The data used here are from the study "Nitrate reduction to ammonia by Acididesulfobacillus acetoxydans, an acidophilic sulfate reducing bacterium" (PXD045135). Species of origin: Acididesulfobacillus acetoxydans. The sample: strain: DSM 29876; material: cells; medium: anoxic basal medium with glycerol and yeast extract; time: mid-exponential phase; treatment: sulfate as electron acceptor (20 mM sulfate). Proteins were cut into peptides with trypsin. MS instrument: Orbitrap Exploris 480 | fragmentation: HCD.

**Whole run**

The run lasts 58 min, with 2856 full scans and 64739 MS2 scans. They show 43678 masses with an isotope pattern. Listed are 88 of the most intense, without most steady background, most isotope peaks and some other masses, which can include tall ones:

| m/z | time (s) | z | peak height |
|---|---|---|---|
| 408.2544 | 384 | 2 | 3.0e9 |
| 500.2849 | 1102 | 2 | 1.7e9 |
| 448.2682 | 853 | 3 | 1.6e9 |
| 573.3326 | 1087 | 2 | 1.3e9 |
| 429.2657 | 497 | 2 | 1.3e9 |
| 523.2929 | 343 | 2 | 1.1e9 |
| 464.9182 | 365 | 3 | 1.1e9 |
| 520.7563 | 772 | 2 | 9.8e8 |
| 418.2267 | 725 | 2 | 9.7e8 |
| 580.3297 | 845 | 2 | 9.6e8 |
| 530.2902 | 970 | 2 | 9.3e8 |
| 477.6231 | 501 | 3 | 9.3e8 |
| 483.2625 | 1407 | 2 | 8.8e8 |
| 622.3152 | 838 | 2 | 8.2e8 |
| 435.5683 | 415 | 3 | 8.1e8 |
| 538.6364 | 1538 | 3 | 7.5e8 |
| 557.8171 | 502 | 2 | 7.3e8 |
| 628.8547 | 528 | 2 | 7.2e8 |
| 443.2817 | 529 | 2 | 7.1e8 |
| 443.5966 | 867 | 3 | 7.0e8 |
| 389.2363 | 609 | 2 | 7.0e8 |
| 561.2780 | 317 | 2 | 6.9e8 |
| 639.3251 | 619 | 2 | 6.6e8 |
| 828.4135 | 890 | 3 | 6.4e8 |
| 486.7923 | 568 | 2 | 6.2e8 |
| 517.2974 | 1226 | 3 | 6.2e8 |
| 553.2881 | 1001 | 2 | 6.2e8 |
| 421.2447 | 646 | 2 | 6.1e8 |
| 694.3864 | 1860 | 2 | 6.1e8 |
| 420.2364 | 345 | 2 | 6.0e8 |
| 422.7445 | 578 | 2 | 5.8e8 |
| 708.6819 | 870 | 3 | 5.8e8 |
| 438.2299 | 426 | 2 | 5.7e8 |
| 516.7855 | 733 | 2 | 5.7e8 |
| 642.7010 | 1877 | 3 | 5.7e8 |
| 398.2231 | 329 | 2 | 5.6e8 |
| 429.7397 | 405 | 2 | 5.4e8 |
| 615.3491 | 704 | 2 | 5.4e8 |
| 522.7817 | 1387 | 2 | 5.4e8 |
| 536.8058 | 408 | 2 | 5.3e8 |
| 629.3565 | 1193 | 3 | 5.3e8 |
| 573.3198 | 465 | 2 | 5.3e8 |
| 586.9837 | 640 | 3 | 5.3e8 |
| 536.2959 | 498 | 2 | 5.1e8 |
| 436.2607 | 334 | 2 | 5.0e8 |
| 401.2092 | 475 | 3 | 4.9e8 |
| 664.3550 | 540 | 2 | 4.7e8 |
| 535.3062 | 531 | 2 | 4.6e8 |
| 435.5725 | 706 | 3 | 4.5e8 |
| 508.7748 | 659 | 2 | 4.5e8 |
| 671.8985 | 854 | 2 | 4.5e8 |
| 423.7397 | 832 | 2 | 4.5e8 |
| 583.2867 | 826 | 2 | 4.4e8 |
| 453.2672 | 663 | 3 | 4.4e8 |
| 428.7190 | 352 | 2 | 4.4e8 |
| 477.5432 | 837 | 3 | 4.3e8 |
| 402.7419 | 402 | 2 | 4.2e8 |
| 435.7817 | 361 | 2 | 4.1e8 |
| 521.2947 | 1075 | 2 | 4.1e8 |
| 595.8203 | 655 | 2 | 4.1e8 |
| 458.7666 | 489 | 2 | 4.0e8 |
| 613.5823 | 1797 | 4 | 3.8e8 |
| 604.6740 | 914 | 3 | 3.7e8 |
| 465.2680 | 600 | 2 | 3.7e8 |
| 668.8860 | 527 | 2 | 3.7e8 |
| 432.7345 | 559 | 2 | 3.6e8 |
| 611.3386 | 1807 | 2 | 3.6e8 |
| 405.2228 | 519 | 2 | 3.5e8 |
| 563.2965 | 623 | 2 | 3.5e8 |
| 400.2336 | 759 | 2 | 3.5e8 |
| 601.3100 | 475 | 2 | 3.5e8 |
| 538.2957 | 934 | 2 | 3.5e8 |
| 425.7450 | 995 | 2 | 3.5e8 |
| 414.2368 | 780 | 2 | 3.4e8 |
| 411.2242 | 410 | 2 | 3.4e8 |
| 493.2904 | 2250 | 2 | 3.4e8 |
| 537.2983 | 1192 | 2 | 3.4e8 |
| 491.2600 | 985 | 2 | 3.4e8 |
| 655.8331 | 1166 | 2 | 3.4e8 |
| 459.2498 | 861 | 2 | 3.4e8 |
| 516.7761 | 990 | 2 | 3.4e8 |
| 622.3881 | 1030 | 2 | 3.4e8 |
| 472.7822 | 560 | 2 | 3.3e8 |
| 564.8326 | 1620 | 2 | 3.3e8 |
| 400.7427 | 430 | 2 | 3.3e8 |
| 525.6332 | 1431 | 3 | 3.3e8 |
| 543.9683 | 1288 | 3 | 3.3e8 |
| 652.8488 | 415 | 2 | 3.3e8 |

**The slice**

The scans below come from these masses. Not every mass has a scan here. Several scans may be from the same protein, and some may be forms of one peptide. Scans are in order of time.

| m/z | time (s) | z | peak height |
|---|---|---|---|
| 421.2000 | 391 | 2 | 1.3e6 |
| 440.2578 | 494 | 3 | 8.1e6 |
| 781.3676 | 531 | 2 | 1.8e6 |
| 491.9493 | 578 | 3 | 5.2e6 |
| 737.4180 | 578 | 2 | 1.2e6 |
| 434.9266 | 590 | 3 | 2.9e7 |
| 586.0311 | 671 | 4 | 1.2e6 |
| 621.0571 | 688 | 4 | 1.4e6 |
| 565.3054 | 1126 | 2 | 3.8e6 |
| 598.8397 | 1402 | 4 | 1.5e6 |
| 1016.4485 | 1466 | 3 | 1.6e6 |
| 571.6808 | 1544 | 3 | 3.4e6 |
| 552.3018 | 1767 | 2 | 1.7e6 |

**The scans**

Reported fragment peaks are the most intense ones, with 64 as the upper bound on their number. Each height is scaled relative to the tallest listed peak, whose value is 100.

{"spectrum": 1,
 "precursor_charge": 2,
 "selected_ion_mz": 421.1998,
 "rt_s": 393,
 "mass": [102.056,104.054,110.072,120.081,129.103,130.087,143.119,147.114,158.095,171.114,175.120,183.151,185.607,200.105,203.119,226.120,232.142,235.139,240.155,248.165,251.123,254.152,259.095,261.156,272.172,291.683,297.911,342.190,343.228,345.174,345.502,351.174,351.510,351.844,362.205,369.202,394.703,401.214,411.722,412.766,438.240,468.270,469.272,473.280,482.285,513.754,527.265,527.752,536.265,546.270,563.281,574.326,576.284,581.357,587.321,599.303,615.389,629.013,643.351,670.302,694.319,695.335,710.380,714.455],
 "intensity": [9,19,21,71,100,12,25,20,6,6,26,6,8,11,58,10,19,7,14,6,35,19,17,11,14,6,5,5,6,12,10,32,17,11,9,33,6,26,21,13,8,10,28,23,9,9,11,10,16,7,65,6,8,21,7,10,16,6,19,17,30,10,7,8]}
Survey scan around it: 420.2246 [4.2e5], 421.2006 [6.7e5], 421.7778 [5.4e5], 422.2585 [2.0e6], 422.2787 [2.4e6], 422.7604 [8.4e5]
Proposed peptide: FMSNTNK
ID confidence: 98%
Source protein: GTPase Obg (obg, A0A8S0X2Q7)
Labelled peaks: y1-H2O (129.103); Imm-F (120.081); y5 (563.281); a2 (251.123); y6 (694.319); y1 (147.114); Imm-M (104.054); y1-NH3 (130.087); y3-NH3 (345.174); y2 (261.156); y3 (362.205)

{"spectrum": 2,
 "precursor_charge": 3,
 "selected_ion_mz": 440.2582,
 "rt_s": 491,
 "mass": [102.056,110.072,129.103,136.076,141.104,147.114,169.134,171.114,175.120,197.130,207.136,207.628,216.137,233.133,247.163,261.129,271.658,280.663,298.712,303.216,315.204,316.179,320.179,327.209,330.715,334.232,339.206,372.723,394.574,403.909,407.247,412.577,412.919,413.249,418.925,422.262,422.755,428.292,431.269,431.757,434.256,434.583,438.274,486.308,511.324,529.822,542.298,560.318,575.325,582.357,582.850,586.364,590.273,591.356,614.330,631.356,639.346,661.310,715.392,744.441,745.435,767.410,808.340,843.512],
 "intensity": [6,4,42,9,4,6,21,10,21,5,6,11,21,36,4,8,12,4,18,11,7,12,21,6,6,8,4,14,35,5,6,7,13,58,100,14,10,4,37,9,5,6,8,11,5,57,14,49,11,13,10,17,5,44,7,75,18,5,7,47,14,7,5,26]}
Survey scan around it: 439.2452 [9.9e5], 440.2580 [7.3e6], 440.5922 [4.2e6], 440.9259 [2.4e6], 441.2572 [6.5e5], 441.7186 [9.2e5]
Proposed peptide: M[Oxidation]LSKVLAEQKR
ID confidence: 99%
Source protein: Interconverting Keto-and Enol-Groups (DEACI_1564, A0A8S0W887)
Labelled peaks: precursor-CH4SO 3+ (418.925); y5 (631.356); y7-H2O 2+ (413.249); y9 2+ (529.822); y4 (560.318); y6 (744.441); a2 (233.133); y7 (843.512); y1 (175.120); SK internal (216.137); y10 2+ (586.364); y7 2+ (422.262); y6 2+ (372.723); y5 2+ (316.179); y4-H2O 2+ (271.658); y8 2+ (486.308); b5 (575.325); y3-NH3 2+ (207.628); y2 (303.216); b2 (261.129); SKV internal (315.204); y5-NH3 (614.330); Imm-E (102.056); precursor-NH3 3+ (434.583); b2-CH4SO (197.130); b5-CH4SO (511.324); precursor-H2O 3+ (434.256); y4 2+ (280.663); LSKV internal (428.292)

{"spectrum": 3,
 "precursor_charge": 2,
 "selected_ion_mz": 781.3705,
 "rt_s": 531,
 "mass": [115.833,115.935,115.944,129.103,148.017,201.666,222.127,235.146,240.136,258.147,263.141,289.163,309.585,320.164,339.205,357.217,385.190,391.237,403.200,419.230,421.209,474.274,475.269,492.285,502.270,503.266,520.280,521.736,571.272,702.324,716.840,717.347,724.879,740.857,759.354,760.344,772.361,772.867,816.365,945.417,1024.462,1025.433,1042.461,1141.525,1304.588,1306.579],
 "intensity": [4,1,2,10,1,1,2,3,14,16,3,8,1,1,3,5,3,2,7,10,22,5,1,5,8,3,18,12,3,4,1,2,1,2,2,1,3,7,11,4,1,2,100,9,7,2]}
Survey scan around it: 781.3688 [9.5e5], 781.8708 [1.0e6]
Proposed peptide: EKYVPEGGPSGGDGGR
ID confidence: 99%
Source protein: GTPase Obg (obg, A0A8S0X2Q7)
Labelled peaks: y12 (1042.461); b3 (421.209); b4 (520.280); b2 (258.147); b2-H2O (240.136); y12 2+ (521.736); y10 (816.365); y13 (1141.525); y3 (289.163); b4-H2O (502.270); y14 (1304.588); precursor-NH3 2+ (772.867); b3-H2O (403.200); a4 (492.285); y11 (945.417); y8 (702.324); YV-CO internal (235.146); precursor-H2O 2+ (772.361); y13 2+ (571.272); YV internal (263.141); y9 (759.354); y12-NH3 (1025.433); KYV internal (391.237); y15 2+ M+1 (717.347); y12-H2O (1024.462); y15 2+ (716.840)

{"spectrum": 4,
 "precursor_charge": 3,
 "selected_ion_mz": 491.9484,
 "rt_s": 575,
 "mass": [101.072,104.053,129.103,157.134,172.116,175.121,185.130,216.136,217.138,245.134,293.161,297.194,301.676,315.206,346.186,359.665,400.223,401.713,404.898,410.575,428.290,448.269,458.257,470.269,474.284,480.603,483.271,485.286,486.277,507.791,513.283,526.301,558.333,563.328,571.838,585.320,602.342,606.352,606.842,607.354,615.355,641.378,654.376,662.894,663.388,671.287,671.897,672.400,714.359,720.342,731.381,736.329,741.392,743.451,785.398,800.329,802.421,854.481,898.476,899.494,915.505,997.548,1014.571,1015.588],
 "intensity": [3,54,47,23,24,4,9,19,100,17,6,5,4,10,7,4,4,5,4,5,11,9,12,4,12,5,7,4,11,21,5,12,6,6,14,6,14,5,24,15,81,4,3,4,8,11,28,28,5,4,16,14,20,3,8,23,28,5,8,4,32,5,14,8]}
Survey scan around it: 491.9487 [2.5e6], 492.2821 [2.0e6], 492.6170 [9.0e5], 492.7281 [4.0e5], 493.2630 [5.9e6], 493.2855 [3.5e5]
Proposed peptide: MLSKVLAEQKRGN
ID confidence: 99%
Source protein: Interconverting Keto-and Enol-Groups (DEACI_1564, A0A8S0W887)
Labelled peaks: a2 (217.138); y11 2+ (615.355); Imm-M (104.053); y8 (915.505); y12 2+ M+1 (672.400); y7 (802.421); y12 2+ (671.897); y11-NH3 2+ (606.842); LA-CO internal (157.134); y9 2+ (507.791); SK internal (216.136); b2 (245.134); y6 (731.381); y10 2+ (571.838); y9 (1014.571); y5 (602.342); y8 2+ (458.257); y4 (474.284); LSKV internal (428.290); precursor-NH3 3+ (486.277); SKV internal (315.206); LA internal (185.130); y12 3+ (448.269); y12-NH3 2+ (663.388); y8-NH3 (898.476); y7-NH3 (785.398); y3 (346.186); y10-NH3 2+ (563.328); y5-NH3 2+ (293.161); y5-NH3 (585.320); y7 2+ (401.713); y11 3+ (410.575); y6-NH3 (714.359); SKV-H2O internal (297.194); b8-H2O (854.481); y9-NH3 (997.548); y11-H2O 2+ (606.352); y12-H2O 2+ (662.894); y5 2+ (301.676); b7 (743.451); Imm-Q (101.072)

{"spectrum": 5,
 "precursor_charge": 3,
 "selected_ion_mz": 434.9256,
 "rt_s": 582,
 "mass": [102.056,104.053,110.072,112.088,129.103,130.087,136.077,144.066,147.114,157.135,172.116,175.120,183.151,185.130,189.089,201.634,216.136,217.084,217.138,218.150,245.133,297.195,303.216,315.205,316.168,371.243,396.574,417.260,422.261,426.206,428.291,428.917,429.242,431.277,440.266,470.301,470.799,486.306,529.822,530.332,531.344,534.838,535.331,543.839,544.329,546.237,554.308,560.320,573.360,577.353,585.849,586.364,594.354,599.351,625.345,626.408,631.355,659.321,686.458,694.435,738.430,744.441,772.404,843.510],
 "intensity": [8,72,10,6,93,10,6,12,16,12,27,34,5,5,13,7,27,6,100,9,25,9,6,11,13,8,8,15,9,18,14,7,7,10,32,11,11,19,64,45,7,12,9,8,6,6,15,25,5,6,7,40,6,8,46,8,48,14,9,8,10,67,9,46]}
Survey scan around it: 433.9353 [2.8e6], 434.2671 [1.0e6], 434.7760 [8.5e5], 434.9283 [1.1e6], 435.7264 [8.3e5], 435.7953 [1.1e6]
Compared with scan 2, the neutral mass is about 16.00 Da lighter. Recurring here: that scan's y4, y5, y6, y7, y7 2+, y8 2+, y9 2+ and y10 2+. Moved by the same mass: scan 2's b2 to 245.133.
Proposed peptide: MLSKVLAEQKR
ID confidence: 99%
Source protein: Interconverting Keto-and Enol-Groups (DEACI_1564, A0A8S0W887)
Labelled peaks: a2 (217.138); Imm-M (104.053); y6 (744.441); y9 2+ (529.822); y5 (631.355); y7 (843.510); y10 2+ (586.364); y1 (175.120); SK internal (216.136); y4 (560.320); b2 (245.133); y8 2+ (486.306); LSKV internal (428.291); LA-CO internal (157.135); SKV internal (315.205); y3 (431.277); SKV-H2O internal (297.195); y7 2+ (422.261); Imm-E (102.056); y2 (303.216); Imm-R-NH3 (112.088); LA internal (185.130)
Probably co-isolated: MLANPAPR [z=2] - b3 (316.168); y4 (440.266); y5 (554.308); y6 (625.345); y7 (738.430)

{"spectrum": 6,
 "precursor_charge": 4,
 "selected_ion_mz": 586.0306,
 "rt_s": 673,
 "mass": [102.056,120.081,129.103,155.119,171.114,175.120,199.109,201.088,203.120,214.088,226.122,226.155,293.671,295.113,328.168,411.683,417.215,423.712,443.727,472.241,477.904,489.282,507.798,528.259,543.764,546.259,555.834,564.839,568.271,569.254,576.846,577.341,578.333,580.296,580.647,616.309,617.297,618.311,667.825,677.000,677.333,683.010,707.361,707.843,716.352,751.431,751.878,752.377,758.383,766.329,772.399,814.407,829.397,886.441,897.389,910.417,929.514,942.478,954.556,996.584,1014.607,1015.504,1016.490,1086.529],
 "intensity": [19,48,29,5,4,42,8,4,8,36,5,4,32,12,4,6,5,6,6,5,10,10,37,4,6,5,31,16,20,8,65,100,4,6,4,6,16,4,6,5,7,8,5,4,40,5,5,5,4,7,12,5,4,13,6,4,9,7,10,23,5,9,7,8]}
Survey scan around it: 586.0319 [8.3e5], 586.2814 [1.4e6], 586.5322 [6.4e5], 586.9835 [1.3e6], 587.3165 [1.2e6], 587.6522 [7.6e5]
Proposed peptide: FM[Oxidation]SNTNKAPTFAENGEPGKER
ID confidence: 99%
Source protein: GTPase Obg (obg, A0A8S0X2Q7)
Labelled peaks: Imm-F (120.081); y1 (175.120); y13 2+ (716.352); y5 2+ (293.671); Imm-E (102.056); y11 2+ (617.297); y8 (886.441); b2 (295.113); y7 (772.399); y4 (489.282); y13 3+ (477.904); y10 (1086.529); y19 3+ (683.010); b7-NH3 2+ (411.683); y12 2+ (667.825); y8 2+ (443.727); y10 2+ (543.764); PTFAE internal (546.259); y14 2+ M+1 (752.377); y14 2+ (751.878); APTF internal (417.215); b8 (910.417); y13-NH3 2+ (707.843)

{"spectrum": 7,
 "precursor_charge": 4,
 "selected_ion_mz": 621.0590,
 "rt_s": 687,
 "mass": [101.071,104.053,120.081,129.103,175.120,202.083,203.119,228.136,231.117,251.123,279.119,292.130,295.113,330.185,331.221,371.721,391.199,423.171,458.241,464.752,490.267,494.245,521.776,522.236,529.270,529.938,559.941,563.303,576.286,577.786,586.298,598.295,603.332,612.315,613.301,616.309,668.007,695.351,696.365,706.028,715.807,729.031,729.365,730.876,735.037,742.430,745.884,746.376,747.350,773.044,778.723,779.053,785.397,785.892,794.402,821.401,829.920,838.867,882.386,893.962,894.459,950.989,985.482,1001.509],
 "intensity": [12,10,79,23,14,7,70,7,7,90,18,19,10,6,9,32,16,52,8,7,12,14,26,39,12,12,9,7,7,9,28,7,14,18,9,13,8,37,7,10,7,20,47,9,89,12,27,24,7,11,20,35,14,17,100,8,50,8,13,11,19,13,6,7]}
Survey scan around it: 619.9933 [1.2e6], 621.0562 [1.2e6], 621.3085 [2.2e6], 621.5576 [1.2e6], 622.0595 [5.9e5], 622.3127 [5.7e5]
Proposed peptide: FMSNTNKAPTFAENGEPGKERR
ID confidence: 99%
Source protein: GTPase Obg (obg, A0A8S0X2Q7)
Labelled peaks: y14 2+ (794.402); a2 (251.123); y20 3+ (735.037); Imm-F (120.081); y15 2+ (829.920); y12 2+ (695.351); y21 3+ M+1 (779.053); y6 2+ (371.721); y10 2+ (586.298); y13 2+ (745.884); y9 2+ (521.776); y21 3+ (778.723); y16 2+ M+1 (894.459); b2 (279.119); y14-NH3 2+ (785.892); y10 3+ (391.199); y14-H2O 2+ (785.397); y1 (175.120); y17 2+ (950.989); y6 (742.430); y14 3+ (529.938); y16 2+ (893.962); Imm-M (104.053); y19 3+ (706.028); y11-NH3 2+ (613.301); y2 (331.221); y10-NH3 2+ (577.786); NTNK internal (458.241); y18 3+ (668.007); y15-NH3 2+ (821.401); y18 2+ (1001.509); SN internal (202.083); y8 2+ (464.752)

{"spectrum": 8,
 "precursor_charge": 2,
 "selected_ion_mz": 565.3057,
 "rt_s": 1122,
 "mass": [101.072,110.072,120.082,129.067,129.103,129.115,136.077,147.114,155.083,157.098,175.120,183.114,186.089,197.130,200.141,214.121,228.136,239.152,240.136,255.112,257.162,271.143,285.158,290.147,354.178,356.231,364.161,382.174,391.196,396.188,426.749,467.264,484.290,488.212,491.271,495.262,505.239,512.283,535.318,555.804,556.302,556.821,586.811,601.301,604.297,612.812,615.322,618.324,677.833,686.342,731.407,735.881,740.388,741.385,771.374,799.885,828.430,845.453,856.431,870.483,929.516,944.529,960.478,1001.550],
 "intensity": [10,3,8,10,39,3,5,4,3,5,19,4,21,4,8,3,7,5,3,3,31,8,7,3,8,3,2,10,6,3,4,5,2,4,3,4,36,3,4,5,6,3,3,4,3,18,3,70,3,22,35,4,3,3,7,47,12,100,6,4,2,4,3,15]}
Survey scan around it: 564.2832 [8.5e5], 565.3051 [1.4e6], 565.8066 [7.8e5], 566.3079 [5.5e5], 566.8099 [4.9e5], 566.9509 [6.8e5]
Proposed peptide: GAGVNLLNTDR
ID confidence: 99%
Source protein: CRISPR-associated protein TM1802 (DEACI_0127, A0A8S0Y048)
Labelled peaks: y7 (845.453); y5 (618.324); GV-CO internal (129.103); y4 (505.239); y6 (731.407); a4 (257.162); b3 (186.089); y1 (175.120); y9 (1001.550); y7-NH3 (828.430); b2 (129.067); a2 (101.072); b5-NH3 (382.174); GVN internal (271.143); NL-CO internal (200.141); b4 (285.158); NL internal (228.136); precursor-H2O 2+ (556.302); y3 (391.196); GV internal (157.098); y4-NH3 (488.212); b6-NH3 (495.262); y8 (944.529); y5-NH3 (601.301); Imm-R (129.115); VN internal (214.121); y2 (290.147); b6 (512.283); a6 (484.290)

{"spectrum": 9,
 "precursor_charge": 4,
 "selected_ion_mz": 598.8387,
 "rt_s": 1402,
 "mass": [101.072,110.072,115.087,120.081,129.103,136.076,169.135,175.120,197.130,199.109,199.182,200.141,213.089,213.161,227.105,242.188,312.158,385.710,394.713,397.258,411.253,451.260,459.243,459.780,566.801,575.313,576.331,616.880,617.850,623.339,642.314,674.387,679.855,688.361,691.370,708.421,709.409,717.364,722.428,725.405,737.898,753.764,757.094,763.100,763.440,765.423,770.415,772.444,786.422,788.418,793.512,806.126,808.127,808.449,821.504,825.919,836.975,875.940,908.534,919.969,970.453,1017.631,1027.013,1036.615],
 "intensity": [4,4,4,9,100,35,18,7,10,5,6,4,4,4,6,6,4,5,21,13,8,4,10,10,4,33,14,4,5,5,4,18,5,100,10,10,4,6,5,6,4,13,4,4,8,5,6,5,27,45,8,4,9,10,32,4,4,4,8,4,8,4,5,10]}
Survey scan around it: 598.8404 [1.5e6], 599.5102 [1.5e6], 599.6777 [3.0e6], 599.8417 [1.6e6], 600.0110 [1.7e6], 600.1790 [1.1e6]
Proposed peptide: VGQRLPGLPVPEPVVRAEEGHR
ID confidence: 90%
Source protein: GTPase Obg (obg, A0A8S0X2Q7)
Labelled peaks: y12 2+ (688.361); a2 (129.103); y10 2+ (575.313); b8 (821.504); y14 2+ (786.422); PV-CO internal (169.135); PV internal (197.130); b9 2+ (459.780); b7 (708.421); y12 3+ (459.243); a8 (793.512); b8 2+ (411.253); y1 (175.120); PE internal (227.105); y12-NH3 2+ (679.855); PE-CO internal (199.109); y13 2+ (737.898); b9-NH3 2+ (451.260); Imm-Q (101.072); b10 (1017.631); y10-NH3 2+ (566.801); Imm-H (110.072)

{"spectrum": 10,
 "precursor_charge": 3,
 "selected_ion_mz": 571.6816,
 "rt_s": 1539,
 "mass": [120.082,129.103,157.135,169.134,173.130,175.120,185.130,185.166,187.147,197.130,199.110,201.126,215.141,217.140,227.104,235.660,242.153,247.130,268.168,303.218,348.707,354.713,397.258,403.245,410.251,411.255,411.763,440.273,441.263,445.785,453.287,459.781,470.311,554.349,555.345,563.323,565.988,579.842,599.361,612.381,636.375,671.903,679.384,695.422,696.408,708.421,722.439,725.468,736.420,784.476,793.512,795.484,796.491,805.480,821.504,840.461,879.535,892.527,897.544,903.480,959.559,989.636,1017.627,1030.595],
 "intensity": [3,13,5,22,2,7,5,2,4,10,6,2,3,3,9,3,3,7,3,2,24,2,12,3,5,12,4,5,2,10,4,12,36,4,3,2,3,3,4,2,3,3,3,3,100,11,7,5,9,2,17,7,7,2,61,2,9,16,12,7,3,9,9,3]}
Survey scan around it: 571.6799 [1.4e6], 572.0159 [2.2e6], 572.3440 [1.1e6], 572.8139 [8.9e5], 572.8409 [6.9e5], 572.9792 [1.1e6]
Compared with scan 9, this peptide measures about 679.30 Da lighter. The peaks in common include scan 9's b7, b8, b8 2+, b9 2+, b10 and y1. Moved by the same mass, divided by the ion's charge: scan 9's y10 2+ to 235.660 (y4 2+ here), y12 2+ to 348.707 (y6 2+ here).
Proposed peptide: VGQRLPGLPVPEPVVR
ID confidence: 99%
Source protein: GTPase Obg (obg, A0A8S0X2Q7)
Labelled peaks: y6 (696.408); b8 (821.504); y4 (470.311); y6 2+ (348.707); PV-CO internal (169.134); a8 (793.512); y8 (892.527); a2 (129.103); b9 2+ (459.781); b8 2+ (411.255); b7 (708.421); PV internal (197.130); a10 (989.636); b10 (1017.627); PE internal (227.104); y1 (175.120); y7 (795.484); PE-CO internal (199.110); y4-NH3 (453.287); b5 (554.349); y5 (599.361); LPG internal (268.168); y6-NH3 (679.384); y4 2+ (235.660); b4 (441.263); b7 2+ (354.713)

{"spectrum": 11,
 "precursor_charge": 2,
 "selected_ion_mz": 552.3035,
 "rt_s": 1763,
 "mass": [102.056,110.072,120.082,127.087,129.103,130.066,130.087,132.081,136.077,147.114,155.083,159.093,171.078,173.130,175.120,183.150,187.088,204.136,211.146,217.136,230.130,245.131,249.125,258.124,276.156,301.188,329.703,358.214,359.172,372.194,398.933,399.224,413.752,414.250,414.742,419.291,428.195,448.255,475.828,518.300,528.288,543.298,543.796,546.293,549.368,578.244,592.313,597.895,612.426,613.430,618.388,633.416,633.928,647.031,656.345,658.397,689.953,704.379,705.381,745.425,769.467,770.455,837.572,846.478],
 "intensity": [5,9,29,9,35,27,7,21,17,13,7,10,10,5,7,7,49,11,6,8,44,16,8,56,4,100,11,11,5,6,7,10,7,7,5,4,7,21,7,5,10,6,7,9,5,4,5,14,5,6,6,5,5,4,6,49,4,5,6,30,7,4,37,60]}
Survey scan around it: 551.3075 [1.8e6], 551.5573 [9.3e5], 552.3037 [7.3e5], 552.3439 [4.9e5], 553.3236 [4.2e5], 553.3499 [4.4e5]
Proposed peptide: AWTSPLFPGK
ID confidence: 99%
Source protein: CRISPR-associated protein TM1802 (DEACI_0127, A0A8S0Y048)
Labelled peaks: y3 (301.188); y8 (846.478); b2 (258.124); y6 (658.397); a2 (230.130); y1-H2O (129.103); y7 (745.425); Imm-F (120.082); y4 (448.255); FP internal (245.131); y1 (147.114); PLF internal (358.214); y6 2+ (329.703); y2 (204.136); TSPL internal (399.224); Imm-W (159.093); PG-CO internal (127.087); FP-CO internal (217.136); PG internal (155.083); y1-NH3 (130.087); precursor-NH3 2+ (543.796); b4-H2O (428.195); PL-CO internal (183.150); b6 (656.345); precursor-H2O 2+ (543.298); PL internal (211.146); y8-H2O 2+ (414.742); b3 (359.172)

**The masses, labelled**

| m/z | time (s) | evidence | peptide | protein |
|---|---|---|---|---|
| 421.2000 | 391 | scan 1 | FMSNTNK | obg |
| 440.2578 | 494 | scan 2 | M[Oxidation]LSKVLAEQKR | Interconverting Keto-and Enol-Groups (A0A8S0W887) |
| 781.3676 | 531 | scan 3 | EKYVPEGGPSGGDGGR | obg |
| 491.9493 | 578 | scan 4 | MLSKVLAEQKRGN | Interconverting Keto-and Enol-Groups (A0A8S0W887) |
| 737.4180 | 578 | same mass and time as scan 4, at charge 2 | MLSKVLAEQKRGN | Interconverting Keto-and Enol-Groups (A0A8S0W887) |
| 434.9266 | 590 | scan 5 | MLSKVLAEQKR | Interconverting Keto-and Enol-Groups (A0A8S0W887) |
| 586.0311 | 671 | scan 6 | FM[Oxidation]SNTNKAPTFAENGEPGKER | obg |
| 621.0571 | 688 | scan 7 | FMSNTNKAPTFAENGEPGKERR | obg |
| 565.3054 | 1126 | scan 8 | GAGVNLLNTDR | CRISPR-associated protein TM1802 (A0A8S0Y048) |
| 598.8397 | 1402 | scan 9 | VGQRLPGLPVPEPVVRAEEGHR | obg |
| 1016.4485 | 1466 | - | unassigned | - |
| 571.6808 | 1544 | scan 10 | VGQRLPGLPVPEPVVR | obg |
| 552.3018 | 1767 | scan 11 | AWTSPLFPGK | CRISPR-associated protein TM1802 (A0A8S0Y048) |

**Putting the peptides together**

- Scans 1, 3, 6, 7, 9 and 10: 6 peptides of GTPase Obg (obg, A0A8S0X2Q7). These scans cover residues 25-40, 129-150 and 324-345 of its 425 residues.
- Scans 2, 4 and 5: 2 peptides of Interconverting Keto-and Enol-Groups (DEACI_1564, A0A8S0W887). These scans cover residues 56-68 of its 68 residues.
- Scans 8 and 11: 2 peptides of CRISPR-associated protein TM1802 (DEACI_0127, A0A8S0Y048). These scans cover residues 256-266 and 412-421 of its 687 residues.